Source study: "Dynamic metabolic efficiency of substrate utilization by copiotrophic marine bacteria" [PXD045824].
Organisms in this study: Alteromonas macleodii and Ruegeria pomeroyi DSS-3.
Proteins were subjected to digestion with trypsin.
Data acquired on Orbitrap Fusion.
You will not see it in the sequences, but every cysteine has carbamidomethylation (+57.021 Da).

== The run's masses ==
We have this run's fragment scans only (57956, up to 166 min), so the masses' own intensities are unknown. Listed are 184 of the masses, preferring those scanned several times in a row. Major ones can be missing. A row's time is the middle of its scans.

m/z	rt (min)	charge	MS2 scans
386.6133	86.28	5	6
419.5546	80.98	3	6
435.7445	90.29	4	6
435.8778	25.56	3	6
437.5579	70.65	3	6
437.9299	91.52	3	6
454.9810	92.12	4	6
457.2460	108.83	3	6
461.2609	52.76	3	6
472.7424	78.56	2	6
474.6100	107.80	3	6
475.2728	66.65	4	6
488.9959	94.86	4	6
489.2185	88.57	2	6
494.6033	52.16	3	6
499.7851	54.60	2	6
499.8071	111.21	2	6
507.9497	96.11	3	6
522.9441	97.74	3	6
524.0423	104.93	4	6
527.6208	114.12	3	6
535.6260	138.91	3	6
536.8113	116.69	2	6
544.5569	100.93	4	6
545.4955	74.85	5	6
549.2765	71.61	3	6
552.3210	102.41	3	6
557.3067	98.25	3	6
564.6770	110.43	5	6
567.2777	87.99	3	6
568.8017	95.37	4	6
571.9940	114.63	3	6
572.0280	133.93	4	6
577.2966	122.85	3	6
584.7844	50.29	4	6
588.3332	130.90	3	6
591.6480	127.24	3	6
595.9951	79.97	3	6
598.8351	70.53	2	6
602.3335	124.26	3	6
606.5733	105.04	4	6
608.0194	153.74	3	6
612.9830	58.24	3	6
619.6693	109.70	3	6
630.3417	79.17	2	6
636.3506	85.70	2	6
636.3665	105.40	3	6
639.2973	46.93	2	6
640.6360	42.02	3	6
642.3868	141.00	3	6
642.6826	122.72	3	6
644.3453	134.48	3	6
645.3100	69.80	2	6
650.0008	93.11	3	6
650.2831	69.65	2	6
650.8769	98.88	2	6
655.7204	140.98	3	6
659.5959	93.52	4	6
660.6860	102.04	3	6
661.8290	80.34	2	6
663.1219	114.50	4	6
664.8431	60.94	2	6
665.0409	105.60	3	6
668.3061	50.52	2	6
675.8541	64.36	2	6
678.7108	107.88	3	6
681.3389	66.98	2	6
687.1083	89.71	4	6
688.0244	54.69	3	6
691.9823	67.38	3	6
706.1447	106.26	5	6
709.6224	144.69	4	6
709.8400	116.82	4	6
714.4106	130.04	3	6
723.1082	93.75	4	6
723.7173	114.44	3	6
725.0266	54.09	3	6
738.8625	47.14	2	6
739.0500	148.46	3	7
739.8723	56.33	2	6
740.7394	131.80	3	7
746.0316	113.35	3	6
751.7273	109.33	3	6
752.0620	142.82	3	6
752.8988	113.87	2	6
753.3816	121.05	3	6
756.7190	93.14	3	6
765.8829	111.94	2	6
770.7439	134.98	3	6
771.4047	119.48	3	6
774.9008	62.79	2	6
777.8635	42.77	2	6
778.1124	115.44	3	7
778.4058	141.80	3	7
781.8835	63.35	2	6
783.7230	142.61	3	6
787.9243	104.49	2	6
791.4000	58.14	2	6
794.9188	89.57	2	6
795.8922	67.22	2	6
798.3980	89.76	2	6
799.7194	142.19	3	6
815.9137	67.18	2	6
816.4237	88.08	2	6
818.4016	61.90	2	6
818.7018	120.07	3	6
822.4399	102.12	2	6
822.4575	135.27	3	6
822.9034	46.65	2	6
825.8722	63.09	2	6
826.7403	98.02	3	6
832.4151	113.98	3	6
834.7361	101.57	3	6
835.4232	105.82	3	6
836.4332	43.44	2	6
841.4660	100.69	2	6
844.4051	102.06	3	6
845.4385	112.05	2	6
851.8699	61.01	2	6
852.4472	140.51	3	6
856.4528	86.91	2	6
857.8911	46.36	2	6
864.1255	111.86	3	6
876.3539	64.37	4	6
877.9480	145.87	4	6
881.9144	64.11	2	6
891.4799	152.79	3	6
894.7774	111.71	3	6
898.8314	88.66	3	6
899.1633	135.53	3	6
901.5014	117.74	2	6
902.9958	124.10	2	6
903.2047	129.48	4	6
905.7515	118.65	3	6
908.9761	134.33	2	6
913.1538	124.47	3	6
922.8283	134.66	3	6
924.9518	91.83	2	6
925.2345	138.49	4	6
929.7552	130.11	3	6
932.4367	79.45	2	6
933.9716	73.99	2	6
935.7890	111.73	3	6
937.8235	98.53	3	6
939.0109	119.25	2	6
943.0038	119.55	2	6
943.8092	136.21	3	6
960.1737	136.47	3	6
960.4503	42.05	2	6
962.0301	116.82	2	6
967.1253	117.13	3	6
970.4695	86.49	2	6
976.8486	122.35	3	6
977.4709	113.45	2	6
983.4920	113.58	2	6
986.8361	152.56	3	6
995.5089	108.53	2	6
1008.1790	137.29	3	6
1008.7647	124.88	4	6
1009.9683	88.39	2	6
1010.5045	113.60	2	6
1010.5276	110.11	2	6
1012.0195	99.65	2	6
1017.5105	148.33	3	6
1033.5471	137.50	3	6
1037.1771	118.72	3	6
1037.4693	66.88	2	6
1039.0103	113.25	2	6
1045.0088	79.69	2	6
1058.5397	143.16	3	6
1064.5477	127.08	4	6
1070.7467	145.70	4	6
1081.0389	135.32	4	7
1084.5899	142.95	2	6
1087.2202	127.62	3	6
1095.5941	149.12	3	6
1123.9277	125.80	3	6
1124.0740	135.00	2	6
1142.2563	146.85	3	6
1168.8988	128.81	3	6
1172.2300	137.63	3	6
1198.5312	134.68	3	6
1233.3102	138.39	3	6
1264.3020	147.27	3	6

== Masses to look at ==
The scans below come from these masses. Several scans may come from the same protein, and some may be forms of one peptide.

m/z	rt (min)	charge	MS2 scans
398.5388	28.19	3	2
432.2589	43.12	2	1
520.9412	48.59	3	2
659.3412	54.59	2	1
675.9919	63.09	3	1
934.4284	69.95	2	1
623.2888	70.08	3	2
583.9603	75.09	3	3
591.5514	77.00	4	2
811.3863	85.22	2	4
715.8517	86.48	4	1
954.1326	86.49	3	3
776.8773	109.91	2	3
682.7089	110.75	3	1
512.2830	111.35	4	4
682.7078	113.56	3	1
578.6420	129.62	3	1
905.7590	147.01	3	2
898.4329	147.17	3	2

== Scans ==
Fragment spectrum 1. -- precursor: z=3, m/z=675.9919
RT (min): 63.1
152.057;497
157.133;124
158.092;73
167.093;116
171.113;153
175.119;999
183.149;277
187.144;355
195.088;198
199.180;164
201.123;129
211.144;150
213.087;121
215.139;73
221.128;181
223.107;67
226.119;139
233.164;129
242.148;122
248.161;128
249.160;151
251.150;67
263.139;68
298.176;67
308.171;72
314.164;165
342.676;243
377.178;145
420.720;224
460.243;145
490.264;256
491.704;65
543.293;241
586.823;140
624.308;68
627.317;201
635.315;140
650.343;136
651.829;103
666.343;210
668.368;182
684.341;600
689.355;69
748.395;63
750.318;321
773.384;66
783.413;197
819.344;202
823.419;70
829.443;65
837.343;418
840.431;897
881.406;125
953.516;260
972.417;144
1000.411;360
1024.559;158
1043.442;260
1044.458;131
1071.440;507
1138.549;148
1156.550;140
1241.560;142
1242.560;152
Candidate sequences:
  RYNNSDSYAIGVGHLSDR isolated at M+2 | secure, 99%
Interpreted peaks:
y1: 175.12
y3: 377.18
y4: 490.26
y5: 627.32
y5++: 314.16
y6: 684.34
y6++: 342.68
y7: 783.41
y8: 840.43
y8++: 420.72
y9: 953.52
y10: 1024.56
b6: 750.32
b7: 837.34
b8: 1000.41
b9: 1071.44
b11: 1241.56
y1-NH3: 158.09
b7-H2O: 819.34
b8-H2O++: 491.70
a8: 972.42
internal GH-CO: 167.09
internal IG: 171.11
internal GH: 195.09
internal LS: 201.12
internal AIG: 242.15
internal HL: 251.15
internal GHL: 308.17
b11 isotope: 1242.56

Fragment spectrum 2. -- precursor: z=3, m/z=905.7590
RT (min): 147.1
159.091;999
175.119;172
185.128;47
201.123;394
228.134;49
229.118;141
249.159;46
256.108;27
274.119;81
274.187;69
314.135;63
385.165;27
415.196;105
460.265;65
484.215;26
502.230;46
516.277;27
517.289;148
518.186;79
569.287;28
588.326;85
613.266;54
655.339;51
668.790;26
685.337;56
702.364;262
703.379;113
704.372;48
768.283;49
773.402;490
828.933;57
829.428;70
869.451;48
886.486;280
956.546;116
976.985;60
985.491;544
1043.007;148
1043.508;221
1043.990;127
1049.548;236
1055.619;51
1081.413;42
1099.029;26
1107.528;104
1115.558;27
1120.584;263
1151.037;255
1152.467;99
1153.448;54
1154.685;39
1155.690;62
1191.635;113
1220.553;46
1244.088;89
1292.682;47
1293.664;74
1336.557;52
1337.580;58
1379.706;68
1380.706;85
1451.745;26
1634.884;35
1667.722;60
Candidate sequences:
  DIWSEDPTDALASTAAYLANAGWVR with a sodium ion in place of a proton (+21.982 Da) (unlocalised) | probable, 90%
Interpreted peaks:
y1: 175.12
y2: 274.19
y3: 460.27
y4: 517.29
y5: 588.33
y6: 702.36
y7: 773.40
y8: 886.49
y9: 1049.55
y10: 1120.58
y11: 1191.64
y12: 1292.68
y13: 1379.71
y16: 1634.88
y19++: 985.49
y20++: 1043.01
y21++: 1107.53
y22++: 1151.04
y23++: 1244.09
b2: 229.12
b3: 415.20
b4: 502.23
b9: 1081.41
b10: 1152.47
b12: 1336.56
y6-NH3: 685.34
y8-NH3: 869.45
y19-NH3++: 976.99
y21-NH3++: 1099.03
b4-H2O: 484.22
b5-H2O: 613.27
a2: 201.12
internal AL: 185.13
internal WS-H2O: 256.11
internal WS: 274.12
internal DPT: 314.14
internal WSED: 518.19
immonium W: 159.09
y20++ isotope: 1043.51
y13 isotope: 1380.71

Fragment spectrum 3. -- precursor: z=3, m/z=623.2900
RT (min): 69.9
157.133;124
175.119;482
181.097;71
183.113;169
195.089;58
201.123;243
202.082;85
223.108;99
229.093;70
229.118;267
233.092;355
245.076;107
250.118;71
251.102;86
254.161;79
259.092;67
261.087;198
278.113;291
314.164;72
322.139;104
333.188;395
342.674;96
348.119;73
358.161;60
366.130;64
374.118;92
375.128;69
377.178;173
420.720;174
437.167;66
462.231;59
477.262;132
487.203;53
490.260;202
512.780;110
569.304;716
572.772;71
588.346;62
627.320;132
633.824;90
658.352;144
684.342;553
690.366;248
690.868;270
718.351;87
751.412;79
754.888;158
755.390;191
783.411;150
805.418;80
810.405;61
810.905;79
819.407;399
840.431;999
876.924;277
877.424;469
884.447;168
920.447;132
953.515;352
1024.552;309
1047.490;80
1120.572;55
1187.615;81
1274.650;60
Candidate sequences:
  YNNSDSYAIGVGHLSDR | secure, 99%
Interpreted peaks:
y1: 175.12
y3: 377.18
y4: 490.26
y5: 627.32
y5++: 314.16
y6: 684.34
y6++: 342.67
y7: 783.41
y8: 840.43
y8++: 420.72
y9: 953.52
y9++: 477.26
y10: 1024.55
y10++: 512.78
y11: 1187.62
y12: 1274.65
b2: 278.11
b2-NH3: 261.09
b3-NH3: 375.13
a2: 250.12
internal LS-H2O: 183.11
internal GH: 195.09
internal LS: 201.12
internal NS: 202.08
internal SY-CO: 223.11
internal NN: 229.09
internal SY-H2O: 233.09
internal SY: 251.10
internal SYA: 322.14
internal DSY-H2O: 348.12
internal DSY: 366.13
internal DSYA: 437.17
Probably co-isolated: LDEELEPRPEPLDSAR (3+, m/z 622.65): b2 229.12, y3 333.19, b3 358.16, b4 487.20, y6 658.35, y8 884.45

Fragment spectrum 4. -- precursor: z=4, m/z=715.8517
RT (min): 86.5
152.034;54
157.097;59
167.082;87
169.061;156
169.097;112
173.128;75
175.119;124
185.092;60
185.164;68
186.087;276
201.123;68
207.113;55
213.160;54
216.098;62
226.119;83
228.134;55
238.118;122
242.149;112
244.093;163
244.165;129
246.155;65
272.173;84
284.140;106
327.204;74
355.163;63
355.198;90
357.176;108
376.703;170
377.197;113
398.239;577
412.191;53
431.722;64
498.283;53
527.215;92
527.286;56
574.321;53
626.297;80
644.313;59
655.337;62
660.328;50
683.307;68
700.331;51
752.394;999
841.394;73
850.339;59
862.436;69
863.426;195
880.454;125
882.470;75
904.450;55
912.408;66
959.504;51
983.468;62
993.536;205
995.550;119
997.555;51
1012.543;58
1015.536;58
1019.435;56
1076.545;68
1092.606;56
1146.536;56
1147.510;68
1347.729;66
Candidate sequences:
  GQPWGGEVGSAAANSGSPSAVLQPQEPGPK | probable, 90%
Interpreted peaks:
y2: 244.17
y4: 398.24
y5: 527.29
y6: 655.34
y7: 752.39
y7++: 376.70
y8: 880.45
y9: 993.54
y10: 1092.61
y13: 1347.73
b2: 186.09
y8-H2O: 862.44
y8-NH3: 863.43
y8-H2O++: 431.72
b2-NH3: 169.06
internal VG: 157.10
internal SP-H2O: 167.08
internal SP: 185.09
internal VL-CO: 185.16
internal VL: 213.16
internal GSA: 216.10
internal QP: 226.12
internal LQ: 242.15
internal GGE: 244.09
internal PW: 284.14
internal PQE: 355.16
internal PSAV: 355.20
internal PWGGEV: 626.30

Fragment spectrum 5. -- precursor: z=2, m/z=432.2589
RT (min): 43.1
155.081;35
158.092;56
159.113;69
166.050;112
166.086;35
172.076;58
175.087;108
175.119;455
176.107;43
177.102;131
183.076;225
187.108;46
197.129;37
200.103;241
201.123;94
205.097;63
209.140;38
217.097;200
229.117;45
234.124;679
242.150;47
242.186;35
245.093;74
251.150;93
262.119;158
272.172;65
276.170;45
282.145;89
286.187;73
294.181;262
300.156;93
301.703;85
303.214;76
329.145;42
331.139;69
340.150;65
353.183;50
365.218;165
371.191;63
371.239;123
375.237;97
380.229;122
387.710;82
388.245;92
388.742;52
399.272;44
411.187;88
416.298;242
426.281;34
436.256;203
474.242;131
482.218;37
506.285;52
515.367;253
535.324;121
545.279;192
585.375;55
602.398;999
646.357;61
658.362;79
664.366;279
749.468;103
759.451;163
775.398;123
Candidate sequences:
  NFSVIKR | secure, 99%
Interpreted peaks:
y1: 175.12
y2: 303.21
y3: 416.30
y4: 515.37
y5: 602.40
y5++: 301.70
y6: 749.47
y6++: 375.24
b2: 262.12
y1-NH3: 158.09
y2-NH3: 286.19
y3-NH3: 399.27
y5-NH3: 585.38
b2-NH3: 245.09
b3-H2O: 331.14
a2: 234.12
internal SV-CO: 159.11
internal SV: 187.11
internal IK: 242.19
Probably co-isolated: AQEVAAFK (2+, m/z 432.23): b2 200.10, y2 294.18, b3 329.15, y3 365.22, y4 436.26, y5 535.32, y6 664.37

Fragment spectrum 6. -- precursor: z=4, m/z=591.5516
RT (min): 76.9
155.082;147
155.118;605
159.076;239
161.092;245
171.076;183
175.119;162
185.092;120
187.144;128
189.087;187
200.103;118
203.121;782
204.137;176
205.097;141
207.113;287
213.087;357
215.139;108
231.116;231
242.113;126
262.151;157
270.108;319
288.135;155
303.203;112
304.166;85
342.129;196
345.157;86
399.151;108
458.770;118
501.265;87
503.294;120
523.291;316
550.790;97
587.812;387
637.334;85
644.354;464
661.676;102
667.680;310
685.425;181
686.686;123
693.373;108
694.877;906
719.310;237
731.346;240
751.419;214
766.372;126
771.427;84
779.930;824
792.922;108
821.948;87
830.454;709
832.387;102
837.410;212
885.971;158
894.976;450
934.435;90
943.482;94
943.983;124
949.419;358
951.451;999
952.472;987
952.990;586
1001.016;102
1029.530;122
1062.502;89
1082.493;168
Candidate sequences:
  ASFGPDETGLTLEERKELQSR | secure, 99%
Interpreted peaks:
y1: 175.12
y2: 262.15
y4: 503.29
y7++: 458.77
y8++: 523.29
y9++: 587.81
y10++: 644.35
y11++: 694.88
y12++: 751.42
y13++: 779.93
y14++: 830.45
y15++: 894.98
y17++: 1001.02
y17+++: 667.68
y18++: 1029.53
y18+++: 686.69
b2: 159.08
y14-NH3++: 821.95
y15-H2O++: 885.97
y16-H2O++: 943.48
y16-NH3++: 943.98
b3-H2O: 288.14
b4-H2O: 345.16
internal GP: 155.08
internal PD-CO: 185.09
internal LT-CO: 187.14
internal FG: 205.10
internal PD: 213.09
internal LT: 215.14
internal GPD: 270.11
internal PDE: 342.13
internal GPDE: 399.15
Probably co-isolated: VMNADRFDLT (2+, m/z 591.28): b2 231.12, y6 766.37, y7 837.41, b8 949.42, y8 951.45, b9 1062.50, y9 1082.49

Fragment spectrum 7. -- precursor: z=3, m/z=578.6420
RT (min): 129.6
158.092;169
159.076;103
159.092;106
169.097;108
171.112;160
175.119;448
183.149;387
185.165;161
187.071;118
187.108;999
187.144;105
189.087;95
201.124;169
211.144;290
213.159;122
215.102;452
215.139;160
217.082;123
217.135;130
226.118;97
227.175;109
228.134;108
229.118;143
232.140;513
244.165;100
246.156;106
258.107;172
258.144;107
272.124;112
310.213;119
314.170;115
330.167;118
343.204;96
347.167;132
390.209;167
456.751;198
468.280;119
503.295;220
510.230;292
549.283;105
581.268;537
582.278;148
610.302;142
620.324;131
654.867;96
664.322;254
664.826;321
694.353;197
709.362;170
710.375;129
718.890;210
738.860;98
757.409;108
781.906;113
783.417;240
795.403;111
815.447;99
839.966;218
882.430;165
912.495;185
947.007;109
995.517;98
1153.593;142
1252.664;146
Candidate sequences:
  GDVPIVSALSTLAYDGR | secure, 99%
Interpreted peaks:
y1: 175.12
y2: 232.14
y3: 347.17
y4: 510.23
y5: 581.27
y6: 694.35
y7: 795.40
y8: 882.43
y9: 995.52
y11: 1153.59
y12: 1252.66
b3: 272.12
y1-NH3: 158.09
internal VSA: 258.14
internal VPI: 310.21
internal PIVSA: 468.28

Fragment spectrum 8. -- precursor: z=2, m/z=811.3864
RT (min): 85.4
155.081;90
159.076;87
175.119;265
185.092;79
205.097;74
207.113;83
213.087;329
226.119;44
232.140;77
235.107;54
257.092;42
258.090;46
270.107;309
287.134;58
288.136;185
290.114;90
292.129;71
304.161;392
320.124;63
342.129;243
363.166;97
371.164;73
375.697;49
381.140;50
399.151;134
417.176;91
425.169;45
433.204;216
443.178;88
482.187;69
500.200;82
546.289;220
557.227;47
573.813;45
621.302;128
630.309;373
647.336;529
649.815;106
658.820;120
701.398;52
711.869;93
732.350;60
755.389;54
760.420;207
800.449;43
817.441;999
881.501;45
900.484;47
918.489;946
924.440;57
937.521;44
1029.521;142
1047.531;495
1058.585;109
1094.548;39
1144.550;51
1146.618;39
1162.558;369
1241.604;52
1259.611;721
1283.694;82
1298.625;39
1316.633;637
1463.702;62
Compared with scan 6, the neutral mass is about 741.42 Da lighter. Recurring here: that scan's b2 and y1. Shifted by that mass, divided by the ion's charge: that scan's y17++ to 630.31 (y11++ here), y18++ to 658.82 (y12++ here).
Candidate sequences:
  ASFGPDETGLTLEER | secure, 99%
Interpreted peaks:
y1: 175.12
y2: 304.16
y3: 433.20
y4: 546.29
y5: 647.34
y6: 760.42
y7: 817.44
y8: 918.49
y9: 1047.53
y10: 1162.56
y11: 1259.61
y11++: 630.31
y12: 1316.63
y12++: 658.82
y13: 1463.70
y13++: 732.35
b2: 159.08
b4: 363.17
y2-NH3: 287.13
y8-H2O: 900.48
y9-H2O: 1029.52
y10-H2O: 1144.55
y11-H2O: 1241.60
y11-H2O++: 621.30
y12-H2O: 1298.63
y12-H2O++: 649.82
b3-H2O: 288.14
internal GP: 155.08
internal PD-CO: 185.09
internal FG: 205.10
internal SF-CO: 207.11
internal PD: 213.09
internal SF: 235.11
internal GPD: 270.11
internal SFG: 292.13
internal PDE: 342.13
internal GPDE: 399.15
internal FGPD: 417.18
internal PDET: 443.18
internal PDETG: 500.20

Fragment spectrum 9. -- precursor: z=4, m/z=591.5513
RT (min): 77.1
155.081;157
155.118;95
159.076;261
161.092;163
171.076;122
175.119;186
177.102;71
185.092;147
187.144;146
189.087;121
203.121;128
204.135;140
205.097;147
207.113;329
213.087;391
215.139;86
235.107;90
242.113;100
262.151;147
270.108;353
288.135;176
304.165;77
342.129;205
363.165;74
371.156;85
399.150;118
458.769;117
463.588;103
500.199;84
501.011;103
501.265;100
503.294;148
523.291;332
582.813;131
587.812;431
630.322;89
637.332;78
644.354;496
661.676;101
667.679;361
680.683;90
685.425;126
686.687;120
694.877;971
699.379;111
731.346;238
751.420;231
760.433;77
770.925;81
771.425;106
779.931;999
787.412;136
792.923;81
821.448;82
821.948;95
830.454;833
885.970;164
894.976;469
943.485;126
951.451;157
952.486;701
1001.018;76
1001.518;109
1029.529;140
The same precursor as scan 6 and at about the same time. Recurring here: scan 6's y12++, y13++, y14++, y15++, y17++, y17+++, y18++ and y18+++.
Candidate sequences:
  ASFGPDETGLTLEERKELQSR | secure, 99%
Interpreted peaks:
y1: 175.12
y2: 262.15
y4: 503.29
y6: 760.43
y7++: 458.77
y8++: 523.29
y9++: 587.81
y10++: 644.35
y11++: 694.88
y11+++: 463.59
y12++: 751.42
y13++: 779.93
y14++: 830.45
y15++: 894.98
y16++: 952.49
y17++: 1001.02
y17+++: 667.68
y18++: 1029.53
y18+++: 686.69
b2: 159.08
b4: 363.17
y13-H2O++: 770.93
y13-NH3++: 771.43
y14-H2O++: 821.45
y14-NH3++: 821.95
y15-H2O++: 885.97
y16-H2O++: 943.49
b3-H2O: 288.14
internal GP: 155.08
internal FG-CO: 177.10
internal PD-CO: 185.09
internal LT-CO: 187.14
internal FG: 205.10
internal SF-CO: 207.11
internal PD: 213.09
internal LT: 215.14
internal SF: 235.11
internal GPD: 270.11
internal PDE: 342.13
internal GPDE: 399.15
internal PDETG: 500.20
y17++ isotope: 1001.52

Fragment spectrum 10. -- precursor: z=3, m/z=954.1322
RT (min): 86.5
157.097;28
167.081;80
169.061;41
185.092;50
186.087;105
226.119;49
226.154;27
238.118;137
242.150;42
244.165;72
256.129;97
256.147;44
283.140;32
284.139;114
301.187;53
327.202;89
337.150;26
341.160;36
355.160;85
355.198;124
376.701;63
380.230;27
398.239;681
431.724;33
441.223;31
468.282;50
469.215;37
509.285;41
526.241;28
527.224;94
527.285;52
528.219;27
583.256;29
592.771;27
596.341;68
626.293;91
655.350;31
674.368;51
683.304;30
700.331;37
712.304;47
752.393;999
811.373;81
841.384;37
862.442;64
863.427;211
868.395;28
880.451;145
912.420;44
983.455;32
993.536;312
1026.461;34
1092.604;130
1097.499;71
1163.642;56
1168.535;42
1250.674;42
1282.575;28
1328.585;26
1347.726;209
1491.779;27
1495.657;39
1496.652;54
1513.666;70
Same neutral mass as scan 4, at another charge and at about the same time. The peaks in common include scan 4's y4, y5, y7, y7++, y8, y9, y10 and y13.
Candidate sequences:
  GQPWGGEVGSAAANSGSPSAVLQPQEPGPK | secure, 99%
Interpreted peaks:
y2: 244.17
y3: 301.19
y4: 398.24
y5: 527.29
y7: 752.39
y7++: 376.70
y8: 880.45
y9: 993.54
y10: 1092.60
y11: 1163.64
y12: 1250.67
y13: 1347.73
y13++: 674.37
y15: 1491.78
b2: 186.09
b3: 283.14
b4: 469.22
b5: 526.24
b6: 583.26
b7: 712.30
b8: 811.37
b9: 868.40
b11: 1026.46
b12: 1097.50
b13: 1168.54
b14: 1282.58
b17: 1513.67
y2-H2O: 226.15
y4-H2O: 380.23
y8-H2O: 862.44
y8-NH3: 863.43
y8-H2O++: 431.72
b2-NH3: 169.06
b17-H2O: 1495.66
b17-NH3: 1496.65
a4: 441.22
internal VG: 157.10
internal SP-H2O: 167.08
internal SP: 185.09
internal QP: 226.12
internal PSA-H2O: 238.12
internal LQ: 242.15
internal PSA: 256.13
internal PW: 284.14
internal PQE-H2O: 337.15
internal PWG: 341.16
internal PQE: 355.16
internal PSAV: 355.20
internal PSAVL: 468.28
internal PWGGE: 527.22
internal PSAVLQ: 596.34
internal PWGGEV: 626.29

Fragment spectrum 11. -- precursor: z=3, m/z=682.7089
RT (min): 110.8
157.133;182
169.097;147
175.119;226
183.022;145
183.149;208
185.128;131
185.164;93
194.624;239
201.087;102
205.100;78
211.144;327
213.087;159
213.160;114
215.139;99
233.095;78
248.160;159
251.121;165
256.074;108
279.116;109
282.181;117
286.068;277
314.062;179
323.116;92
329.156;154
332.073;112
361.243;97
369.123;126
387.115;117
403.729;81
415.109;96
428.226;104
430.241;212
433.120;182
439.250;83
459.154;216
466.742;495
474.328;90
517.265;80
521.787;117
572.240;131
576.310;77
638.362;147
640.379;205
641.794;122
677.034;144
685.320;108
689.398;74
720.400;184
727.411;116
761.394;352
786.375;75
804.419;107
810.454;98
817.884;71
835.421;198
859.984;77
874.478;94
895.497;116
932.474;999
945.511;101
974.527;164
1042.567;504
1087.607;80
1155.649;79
Candidate sequences:
  RGDVPIVSALSTLAYDGRR | probable, 90%
Interpreted peaks:
y1: 175.12
y3++: 194.62
y10++: 576.31
y18++: 945.51
b3: 329.16
b4: 428.23
b6: 638.36
b9: 895.50
b7-NH3: 720.40
b8-H2O++: 403.73
b9-H2O++: 439.25
parent-NH3+++: 677.03

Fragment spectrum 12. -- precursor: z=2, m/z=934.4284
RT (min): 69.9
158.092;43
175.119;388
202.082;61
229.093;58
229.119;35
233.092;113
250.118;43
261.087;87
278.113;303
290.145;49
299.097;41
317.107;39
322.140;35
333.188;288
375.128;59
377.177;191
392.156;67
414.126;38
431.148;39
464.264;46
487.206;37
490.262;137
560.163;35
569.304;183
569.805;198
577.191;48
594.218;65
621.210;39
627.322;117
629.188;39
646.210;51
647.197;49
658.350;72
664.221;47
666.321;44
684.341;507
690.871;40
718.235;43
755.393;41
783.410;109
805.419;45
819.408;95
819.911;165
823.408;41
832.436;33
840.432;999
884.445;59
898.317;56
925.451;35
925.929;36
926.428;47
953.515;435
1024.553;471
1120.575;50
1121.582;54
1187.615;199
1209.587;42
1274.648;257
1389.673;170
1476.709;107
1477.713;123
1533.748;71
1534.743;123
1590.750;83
The same neutral mass as scan 3, in a different charge state and at about the same time. The peaks in common include that scan's y5, y6, y7, y8, y9, y10, y11 and y12.
Candidate sequences:
  YNNSDSYAIGVGHLSDR | secure, 99%
Interpreted peaks:
y1: 175.12
y2: 290.15
y3: 377.18
y4: 490.26
y5: 627.32
y6: 684.34
y7: 783.41
y8: 840.43
y9: 953.52
y10: 1024.55
y11: 1187.62
y12: 1274.65
y13: 1389.67
y14: 1476.71
y15: 1590.75
b2: 278.11
b3: 392.16
b5: 594.22
y1-NH3: 158.09
y8-NH3: 823.41
b2-NH3: 261.09
b3-NH3: 375.13
b5-NH3: 577.19
b6-NH3: 664.22
b8-NH3: 898.32
a2: 250.12
internal NS: 202.08
internal NN: 229.09
internal NSD-H2O: 299.10
internal NSD: 317.11
internal SYA: 322.14
internal NNSD: 431.15
y14 isotope: 1477.71
Probably co-isolated: LDEELEPRPEPLDSAR (2+, m/z 933.46): b2 229.12, y3 333.19, b4 487.21, y6 658.35, y8 884.45, b13 1533.75

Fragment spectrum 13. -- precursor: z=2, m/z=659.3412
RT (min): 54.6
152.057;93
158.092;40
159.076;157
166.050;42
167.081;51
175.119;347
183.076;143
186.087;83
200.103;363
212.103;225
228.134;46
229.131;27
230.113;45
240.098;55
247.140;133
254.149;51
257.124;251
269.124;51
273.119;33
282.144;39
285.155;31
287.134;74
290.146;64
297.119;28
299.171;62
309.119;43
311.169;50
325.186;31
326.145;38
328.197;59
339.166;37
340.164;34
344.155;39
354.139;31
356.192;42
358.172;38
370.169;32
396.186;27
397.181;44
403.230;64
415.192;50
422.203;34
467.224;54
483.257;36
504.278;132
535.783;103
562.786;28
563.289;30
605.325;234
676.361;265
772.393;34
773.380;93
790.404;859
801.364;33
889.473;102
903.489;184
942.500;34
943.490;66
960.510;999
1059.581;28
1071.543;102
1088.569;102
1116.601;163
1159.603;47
Candidate sequences:
  ASAQGINATTLDR | secure, 99%
Interpreted peaks:
y1: 175.12
y2: 290.15
y3: 403.23
y4: 504.28
y5: 605.33
y6: 676.36
y7: 790.40
y8: 903.49
y9: 960.51
y10: 1088.57
y11: 1159.60
b2: 159.08
b3: 230.11
b4: 358.17
b5: 415.19
y1-NH3: 158.09
y2-NH3: 273.12
y7-H2O: 772.39
y7-NH3: 773.38
y9-H2O: 942.50
y9-NH3: 943.49
y10-NH3: 1071.54
y10-H2O++: 535.78
b3-H2O: 212.10
b4-H2O: 340.16
b5-H2O: 397.18
internal QG: 186.09
internal IN: 228.13
internal SAQ-H2O: 269.12
internal GIN: 285.16
internal SAQ: 287.13
internal QGI: 299.17
internal SAQG: 344.16
Probably co-isolated: AQGVAVNSATLER (2+, m/z 658.35): b2 200.10, b3 257.12, b4 356.19, y8 889.47, y10 1059.58, y11 1116.60

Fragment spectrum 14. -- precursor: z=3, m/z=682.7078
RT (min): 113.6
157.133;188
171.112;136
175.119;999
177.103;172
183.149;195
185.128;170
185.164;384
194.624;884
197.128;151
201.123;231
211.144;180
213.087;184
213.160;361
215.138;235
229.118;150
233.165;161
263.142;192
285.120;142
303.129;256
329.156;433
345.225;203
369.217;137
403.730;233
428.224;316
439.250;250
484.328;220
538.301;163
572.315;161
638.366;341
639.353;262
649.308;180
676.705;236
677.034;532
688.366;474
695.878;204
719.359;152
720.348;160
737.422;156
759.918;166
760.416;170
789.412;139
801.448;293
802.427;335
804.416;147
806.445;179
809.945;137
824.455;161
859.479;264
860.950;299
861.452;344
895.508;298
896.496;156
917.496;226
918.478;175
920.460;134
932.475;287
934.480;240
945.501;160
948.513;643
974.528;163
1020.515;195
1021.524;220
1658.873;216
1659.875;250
The same precursor as scan 11, but 3 min later. Shared peaks include that scan's b3, b4, b6, b9, y1, y3++ and y18++.
Candidate sequences:
  RGDVPIVSALSTLAYDGRR | secure, 99%
Interpreted peaks:
y1: 175.12
y3++: 194.62
y15++: 809.95
y16++: 859.48
y18++: 945.50
b3: 329.16
b4: 428.22
b5++: 263.14
b6: 638.37
b7: 737.42
b7++: 369.22
b8: 824.46
b9: 895.51
b16: 1658.87
y5-NH3: 649.31
y6-H2O: 719.36
y6-NH3: 720.35
y8-NH3: 934.48
y9-H2O: 1020.52
y13-H2O++: 695.88
b8-H2O: 806.45
b8-H2O++: 403.73
b9-H2O++: 439.25
parent-H2O+++: 676.71
parent-NH3+++: 677.03
internal AL-CO: 157.13
internal PI-CO: 183.15
internal AL: 185.13
internal IV-CO: 185.16
internal VP: 197.13
internal LS: 201.12
internal PI: 211.14
internal IV: 213.16
internal TL: 215.14
y9-H2O isotope: 1021.52
b16 isotope: 1659.88

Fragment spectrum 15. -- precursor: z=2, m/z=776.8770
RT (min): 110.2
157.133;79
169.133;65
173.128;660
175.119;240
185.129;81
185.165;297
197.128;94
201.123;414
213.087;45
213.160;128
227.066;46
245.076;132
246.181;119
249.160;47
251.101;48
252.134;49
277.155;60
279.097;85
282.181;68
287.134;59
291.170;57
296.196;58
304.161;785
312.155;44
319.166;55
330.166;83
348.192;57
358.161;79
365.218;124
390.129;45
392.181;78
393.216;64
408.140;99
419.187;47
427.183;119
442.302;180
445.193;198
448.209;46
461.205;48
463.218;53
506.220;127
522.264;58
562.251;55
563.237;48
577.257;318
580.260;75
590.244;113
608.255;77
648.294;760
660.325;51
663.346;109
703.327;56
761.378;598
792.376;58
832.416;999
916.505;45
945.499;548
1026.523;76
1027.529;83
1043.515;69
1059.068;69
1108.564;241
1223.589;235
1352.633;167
Candidate sequences:
  SLEDYLAIAASDER | secure, 99%
Interpreted peaks:
y1: 175.12
y2: 304.16
y3: 419.19
y4: 506.22
y5: 577.26
y6: 648.29
y7: 761.38
y8: 832.42
y9: 945.50
y10: 1108.56
y11: 1223.59
y12: 1352.63
b2: 201.12
b3: 330.17
b4: 445.19
b5: 608.26
b7: 792.38
y2-NH3: 287.13
b3-H2O: 312.16
b4-H2O: 427.18
b5-H2O: 590.24
b6-H2O: 703.33
a2: 173.13
a5: 580.26
internal LA-CO: 157.13
internal LA: 185.13
internal ED-H2O: 227.07
internal ED: 245.08
internal YL-CO: 249.16
internal DY-CO: 251.10
internal YL: 277.16
internal DY: 279.10
internal YLA: 348.19
internal LED: 358.16
internal EDY-H2O: 390.13
internal DYL: 392.18
internal EDY: 408.14
internal DYLA: 463.22

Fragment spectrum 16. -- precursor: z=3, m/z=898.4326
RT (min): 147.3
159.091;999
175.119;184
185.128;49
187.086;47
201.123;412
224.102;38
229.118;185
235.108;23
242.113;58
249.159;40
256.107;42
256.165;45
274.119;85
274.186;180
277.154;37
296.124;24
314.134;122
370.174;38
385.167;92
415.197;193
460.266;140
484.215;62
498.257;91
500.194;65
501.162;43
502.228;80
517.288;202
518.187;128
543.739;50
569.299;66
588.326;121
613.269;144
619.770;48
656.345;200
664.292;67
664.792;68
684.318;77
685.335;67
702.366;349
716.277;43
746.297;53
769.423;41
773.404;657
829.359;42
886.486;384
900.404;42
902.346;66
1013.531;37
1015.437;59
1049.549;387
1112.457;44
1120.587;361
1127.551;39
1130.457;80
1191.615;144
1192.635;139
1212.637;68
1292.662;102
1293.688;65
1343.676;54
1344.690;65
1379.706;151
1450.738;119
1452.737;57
Against scan 2, the neutral mass is about 21.98 Da lighter. The peaks in common include that scan's y6, y7, y8, y9, y10, y11, y12 and y13.
Candidate sequences:
  DIWSEDPTDALASTAAYLANAGWVR | secure, 99%
Interpreted peaks:
y1: 175.12
y2: 274.19
y3: 460.27
y4: 517.29
y5: 588.33
y6: 702.37
y7: 773.40
y8: 886.49
y9: 1049.55
y10: 1120.59
y11: 1191.62
y12: 1292.66
y13: 1379.71
y14: 1450.74
b2: 229.12
b3: 415.20
b4: 502.23
b6: 746.30
b10: 1130.46
y6-NH3: 685.34
b4-H2O: 484.22
b10-H2O: 1112.46
a2: 201.12
internal AL: 185.13
internal AY: 235.11
internal YL-CO: 249.16
internal WS-H2O: 256.11
internal ALA: 256.17
internal WS: 274.12
internal YL: 277.15
internal DPT-H2O: 296.12
internal DPT: 314.13
internal PTDAL: 498.26
internal WSED: 518.19
immonium W: 159.09

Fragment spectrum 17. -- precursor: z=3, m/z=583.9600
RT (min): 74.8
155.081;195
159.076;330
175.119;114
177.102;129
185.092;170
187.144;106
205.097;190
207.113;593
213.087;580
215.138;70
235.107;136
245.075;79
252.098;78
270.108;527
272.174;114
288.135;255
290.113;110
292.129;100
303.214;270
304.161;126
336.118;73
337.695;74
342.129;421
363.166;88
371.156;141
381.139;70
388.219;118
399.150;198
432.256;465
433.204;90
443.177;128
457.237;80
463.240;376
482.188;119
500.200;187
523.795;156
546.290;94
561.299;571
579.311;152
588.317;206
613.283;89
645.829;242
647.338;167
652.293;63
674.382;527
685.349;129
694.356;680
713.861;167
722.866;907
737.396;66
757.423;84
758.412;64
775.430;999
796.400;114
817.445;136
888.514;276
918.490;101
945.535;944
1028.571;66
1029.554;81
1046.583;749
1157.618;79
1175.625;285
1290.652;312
Against scan 8, the neutral mass is about 128.10 Da heavier. Recurring here: that scan's b2 and b4. Moved by the same mass: scan 8's y1 to 303.21 (y2 here), y2 to 432.26 (y3 here), y3 to 561.30 (y4 here), y4 to 674.38 (y5 here), y5 to 775.43 (y6 here).
Candidate sequences:
  ASFGPDETGLTLEERK | secure, 99%
Interpreted peaks:
y2: 303.21
y3: 432.26
y4: 561.30
y5: 674.38
y5++: 337.70
y6: 775.43
y6++: 388.22
y7: 888.51
y8: 945.54
y9: 1046.58
y9++: 523.80
y10: 1175.63
y10++: 588.32
y11: 1290.65
y11++: 645.83
y12++: 694.36
y13++: 722.87
y14++: 796.40
b2: 159.08
b4: 363.17
y6-H2O: 757.42
y9-H2O: 1028.57
y9-NH3: 1029.55
y10-H2O: 1157.62
y10-H2O++: 579.31
y12-H2O++: 685.35
y13-H2O++: 713.86
b3-H2O: 288.14
internal GP: 155.08
internal FG-CO: 177.10
internal PD-CO: 185.09
internal LT-CO: 187.14
internal FG: 205.10
internal SF-CO: 207.11
internal PD: 213.09
internal LT: 215.14
internal SF: 235.11
internal DE: 245.08
internal GPD: 270.11
internal SFG: 292.13
internal PDE: 342.13
internal GPDE: 399.15
internal PDET: 443.18
internal PDETG: 500.20
internal PDETGL: 613.28

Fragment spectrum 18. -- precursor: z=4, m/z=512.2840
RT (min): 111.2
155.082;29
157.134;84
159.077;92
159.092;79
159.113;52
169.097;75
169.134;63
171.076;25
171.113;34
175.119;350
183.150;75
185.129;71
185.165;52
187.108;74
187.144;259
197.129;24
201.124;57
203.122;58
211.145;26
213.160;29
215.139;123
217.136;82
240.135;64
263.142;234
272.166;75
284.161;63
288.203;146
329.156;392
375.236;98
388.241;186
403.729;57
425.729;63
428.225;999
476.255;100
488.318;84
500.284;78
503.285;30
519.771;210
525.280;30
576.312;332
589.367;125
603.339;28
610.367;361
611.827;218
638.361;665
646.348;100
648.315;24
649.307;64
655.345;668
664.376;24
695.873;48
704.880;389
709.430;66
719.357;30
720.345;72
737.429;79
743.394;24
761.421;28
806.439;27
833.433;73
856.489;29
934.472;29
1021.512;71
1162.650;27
The same neutral mass as scan 11, in a different charge state and at about the same time. Shared peaks include scan 11's b3, b4, b6, y1 and y10++.
Candidate sequences:
  RGDVPIVSALSTLAYDGRR | secure, 99%
Interpreted peaks:
y1: 175.12
y3: 388.24
y7++: 425.73
y8++: 476.26
y9++: 519.77
y10++: 576.31
y11++: 611.83
y12++: 655.35
y13++: 704.88
y14++: 761.42
b3: 329.16
b4: 428.23
b5: 525.28
b5++: 263.14
b6: 638.36
b7: 737.43
y5-H2O: 648.32
y5-NH3: 649.31
y6-H2O: 719.36
y6-NH3: 720.35
y7-NH3: 833.43
y8-NH3: 934.47
y9-NH3: 1021.51
y13-H2O++: 695.87
b8-H2O++: 403.73
a6: 610.37
a7: 709.43
internal AL-CO: 157.13
internal SA: 159.08
internal VS-CO: 159.11
internal VS-H2O: 169.10
internal VP-CO: 169.13
internal PI-CO: 183.15
internal AL: 185.13
internal IV-CO: 185.17
internal VS: 187.11
internal TL-CO: 187.14
internal VP: 197.13
internal LS: 201.12
internal PI: 211.15
internal IV: 213.16
internal TL: 215.14

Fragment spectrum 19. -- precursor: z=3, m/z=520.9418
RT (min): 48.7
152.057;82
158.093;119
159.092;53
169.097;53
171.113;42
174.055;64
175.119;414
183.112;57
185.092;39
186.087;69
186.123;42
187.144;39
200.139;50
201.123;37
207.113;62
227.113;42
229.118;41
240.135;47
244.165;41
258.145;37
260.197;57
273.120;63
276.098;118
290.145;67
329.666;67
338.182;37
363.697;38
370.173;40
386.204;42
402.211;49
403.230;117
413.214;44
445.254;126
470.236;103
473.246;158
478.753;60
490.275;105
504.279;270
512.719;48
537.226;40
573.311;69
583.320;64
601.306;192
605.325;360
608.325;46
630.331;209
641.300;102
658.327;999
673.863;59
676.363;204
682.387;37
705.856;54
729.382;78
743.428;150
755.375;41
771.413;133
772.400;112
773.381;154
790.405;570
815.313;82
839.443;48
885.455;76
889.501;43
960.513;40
Compared with scan 13, the neutral mass is about 243.14 Da heavier. Shared peaks include scan 13's y1, y2, y3, y4, y5, y6, y7 and y9. Moved by the same mass: that scan's b2 to 402.21 (b4 here), b3 to 473.25 (b5 here), b4 to 601.31 (b6 here), b5 to 658.33 (b7 here).
Candidate sequences:
  SRASAQGINATTLDR | secure, 99%
Interpreted peaks:
y1: 175.12
y2: 290.15
y3: 403.23
y4: 504.28
y5: 605.33
y6: 676.36
y7: 790.41
y9: 960.51
b3++: 158.09
b4: 402.21
b5: 473.25
b6: 601.31
b7: 658.33
b7++: 329.67
b8: 771.41
b9: 885.46
b10++: 478.75
y2-NH3: 273.12
y7-H2O: 772.40
y7-NH3: 773.38
b2-NH3: 227.11
b7-NH3: 641.30
b10-NH3++: 470.24
a5: 445.25
a6: 573.31
a7: 630.33
internal GI: 171.11
internal QG: 186.09
internal LD-CO: 201.12
internal LD: 229.12
internal QGIN: 413.21

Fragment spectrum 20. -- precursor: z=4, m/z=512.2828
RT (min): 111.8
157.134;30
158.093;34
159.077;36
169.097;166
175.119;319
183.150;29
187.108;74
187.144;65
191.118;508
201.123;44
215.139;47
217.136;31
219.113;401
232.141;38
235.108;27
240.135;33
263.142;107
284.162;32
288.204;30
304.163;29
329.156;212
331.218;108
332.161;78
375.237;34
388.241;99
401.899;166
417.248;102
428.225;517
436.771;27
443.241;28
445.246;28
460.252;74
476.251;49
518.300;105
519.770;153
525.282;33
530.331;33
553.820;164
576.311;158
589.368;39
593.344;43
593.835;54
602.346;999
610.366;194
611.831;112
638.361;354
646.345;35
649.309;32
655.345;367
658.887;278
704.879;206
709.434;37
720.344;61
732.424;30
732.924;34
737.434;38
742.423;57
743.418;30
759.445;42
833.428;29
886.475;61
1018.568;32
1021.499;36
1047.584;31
Same neutral mass as scan 14, at another charge, but 2 min earlier. Shared peaks include that scan's b3, b4, b5++, b6, b7 and y1.
Candidate sequences:
  RGDVPIVSALSTLAYDGRR | secure, 99%
Interpreted peaks:
y1: 175.12
y2: 331.22
y3: 388.24
y8++: 476.25
y9++: 519.77
y10++: 576.31
y11++: 611.83
y12++: 655.35
y13++: 704.88
b3: 329.16
b4: 428.23
b5: 525.28
b5++: 263.14
b6: 638.36
b7: 737.43
y1-NH3: 158.09
y5-NH3: 649.31
y6-NH3: 720.34
y7-NH3: 833.43
y9-NH3: 1021.50
y12-H2O++: 646.35
a6: 610.37
a7: 709.43
internal SA: 159.08
internal VS-H2O: 169.10
internal VS: 187.11
internal TL-CO: 187.14
internal LS: 201.12
internal TL: 215.14
internal AY: 235.11

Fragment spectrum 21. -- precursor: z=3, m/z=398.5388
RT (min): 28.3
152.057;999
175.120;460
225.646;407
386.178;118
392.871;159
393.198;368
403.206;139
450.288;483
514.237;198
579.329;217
Candidate sequences:
  DRNQTEFKR | secure, 99%
Interpreted peaks:
y1: 175.12
y3: 450.29
y3++: 225.65
y4: 579.33
b3: 386.18
b4: 514.24
parent-NH3+++: 392.87

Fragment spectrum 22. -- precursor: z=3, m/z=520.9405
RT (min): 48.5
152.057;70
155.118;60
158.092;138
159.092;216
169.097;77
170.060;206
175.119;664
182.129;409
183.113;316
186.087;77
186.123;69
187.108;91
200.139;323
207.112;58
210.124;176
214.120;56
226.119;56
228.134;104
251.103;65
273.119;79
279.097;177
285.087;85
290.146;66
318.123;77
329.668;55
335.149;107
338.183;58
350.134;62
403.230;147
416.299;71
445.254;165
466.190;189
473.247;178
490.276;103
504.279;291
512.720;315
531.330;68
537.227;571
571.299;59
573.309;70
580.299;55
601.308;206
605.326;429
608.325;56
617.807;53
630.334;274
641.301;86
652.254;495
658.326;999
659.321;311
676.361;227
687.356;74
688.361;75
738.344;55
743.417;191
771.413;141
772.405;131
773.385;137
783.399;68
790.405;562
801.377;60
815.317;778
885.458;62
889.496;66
Same precursor as scan 19 and at about the same time. Recurring here: scan 19's b9, y1, y2, y3, y4, y5, y6 and y7.
Candidate sequences:
  SRASAQGINATTLDR | secure, 99%
Interpreted peaks:
y1: 175.12
y2: 290.15
y3: 403.23
y4: 504.28
y5: 605.33
y6: 676.36
y7: 790.41
b3++: 158.09
b5: 473.25
b6: 601.31
b7: 658.33
b7++: 329.67
b8: 771.41
b9: 885.46
y2-NH3: 273.12
y7-NH3: 773.39
y11-H2O++: 571.30
b7-NH3: 641.30
a5: 445.25
a6: 573.31
a7: 630.33
a8: 743.42
Probably co-isolated: QVYDAMCR (2+, m/z 521.73): b2 228.13, y2 335.15, y3 466.19, y4 537.23, y5 652.25, y6 815.32

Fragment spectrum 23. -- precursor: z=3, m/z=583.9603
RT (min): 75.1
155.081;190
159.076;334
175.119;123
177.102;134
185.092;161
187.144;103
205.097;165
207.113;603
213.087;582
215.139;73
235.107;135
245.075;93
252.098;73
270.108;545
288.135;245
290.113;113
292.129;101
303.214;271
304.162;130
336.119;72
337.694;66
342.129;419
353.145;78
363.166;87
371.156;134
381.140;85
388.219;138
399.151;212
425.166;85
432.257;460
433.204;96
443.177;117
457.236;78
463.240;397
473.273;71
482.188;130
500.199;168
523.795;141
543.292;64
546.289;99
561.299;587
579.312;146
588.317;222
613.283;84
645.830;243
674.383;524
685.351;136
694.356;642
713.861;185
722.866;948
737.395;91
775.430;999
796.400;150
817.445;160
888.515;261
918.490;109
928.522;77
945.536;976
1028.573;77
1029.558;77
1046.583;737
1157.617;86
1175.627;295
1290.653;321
Same precursor as scan 17 and at about the same time. Recurring here: that scan's y9++, y10, y10++, y11, y11++, y12++, y13++ and y14++.
Candidate sequences:
  ASFGPDETGLTLEERK | secure, 99%
Interpreted peaks:
y2: 303.21
y3: 432.26
y4: 561.30
y5: 674.38
y5++: 337.69
y6: 775.43
y6++: 388.22
y7: 888.52
y8: 945.54
y8++: 473.27
y9: 1046.58
y9++: 523.80
y10: 1175.63
y10++: 588.32
y11: 1290.65
y11++: 645.83
y12++: 694.36
y13++: 722.87
y14++: 796.40
b2: 159.08
b4: 363.17
y4-H2O: 543.29
y9-H2O: 1028.57
y9-NH3: 1029.56
y10-H2O: 1157.62
y10-H2O++: 579.31
y12-H2O++: 685.35
y13-H2O++: 713.86
b3-H2O: 288.14
internal GP: 155.08
internal FG-CO: 177.10
internal PD-CO: 185.09
internal LT-CO: 187.14
internal FG: 205.10
internal SF-CO: 207.11
internal PD: 213.09
internal LT: 215.14
internal SF: 235.11
internal DE: 245.08
internal GPD: 270.11
internal SFG: 292.13
internal PDE: 342.13
internal GPDE: 399.15
internal PDET: 443.18
internal PDETG: 500.20
internal PDETGL: 613.28

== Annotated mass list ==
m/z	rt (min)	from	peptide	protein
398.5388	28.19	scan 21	DRNQTEFKR	Peptidoglycan-binding protein, putative (Q5LME6)
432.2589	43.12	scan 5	NFSVIKR	Peptidoglycan-binding protein, putative (Q5LME6)
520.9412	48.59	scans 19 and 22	SRASAQGINATTLDR	Peptidoglycan-binding protein, putative (Q5LME6)
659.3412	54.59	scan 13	ASAQGINATTLDR	Peptidoglycan-binding protein, putative (Q5LME6)
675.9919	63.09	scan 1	RYNNSDSYAIGVGHLSDR isolated at M+2	Peptidoglycan-binding protein, putative (Q5LME6)
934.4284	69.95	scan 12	YNNSDSYAIGVGHLSDR	Peptidoglycan-binding protein, putative (Q5LME6)
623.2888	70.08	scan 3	YNNSDSYAIGVGHLSDR	Peptidoglycan-binding protein, putative (Q5LME6)
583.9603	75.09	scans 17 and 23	ASFGPDETGLTLEERK	Peptidoglycan-binding protein, putative (Q5LME6)
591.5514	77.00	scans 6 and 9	ASFGPDETGLTLEERKELQSR	Peptidoglycan-binding protein, putative (Q5LME6)
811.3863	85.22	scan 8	ASFGPDETGLTLEER	Peptidoglycan-binding protein, putative (Q5LME6)
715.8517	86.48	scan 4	GQPWGGEVGSAAANSGSPSAVLQPQEPGPK	Peptidoglycan-binding protein, putative (Q5LME6)
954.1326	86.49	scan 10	GQPWGGEVGSAAANSGSPSAVLQPQEPGPK	Peptidoglycan-binding protein, putative (Q5LME6)
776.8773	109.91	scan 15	SLEDYLAIAASDER	Peptidoglycan-binding protein, putative (Q5LME6)
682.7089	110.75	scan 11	RGDVPIVSALSTLAYDGRR	Peptidoglycan-binding protein, putative (Q5LME6)
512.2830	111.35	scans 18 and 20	RGDVPIVSALSTLAYDGRR	Peptidoglycan-binding protein, putative (Q5LME6)
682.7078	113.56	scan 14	RGDVPIVSALSTLAYDGRR	Peptidoglycan-binding protein, putative (Q5LME6)
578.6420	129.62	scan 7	GDVPIVSALSTLAYDGR	Peptidoglycan-binding protein, putative (Q5LME6)
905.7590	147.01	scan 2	DIWSEDPTDALASTAAYLANAGWVR, carrying a sodium ion in place of a proton (+21.982 Da) at an undetermined site	Peptidoglycan-binding protein, putative (Q5LME6)
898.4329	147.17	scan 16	DIWSEDPTDALASTAAYLANAGWVR	Peptidoglycan-binding protein, putative (Q5LME6)

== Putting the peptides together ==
- Scans 1, 2, 3, 4, 5, 6, 7, 8, 9, 10, 11, 12, 13, 14, 15, 16, 17, 18, 19, 20, 21, 22 and 23: 14 peptides of Peptidoglycan-binding protein, putative (SPO3617, Q5LME6). These scans cover residues 55-69, 84-106, 149-167, 224-278, 284-307 and 316-336 of its 385 residues.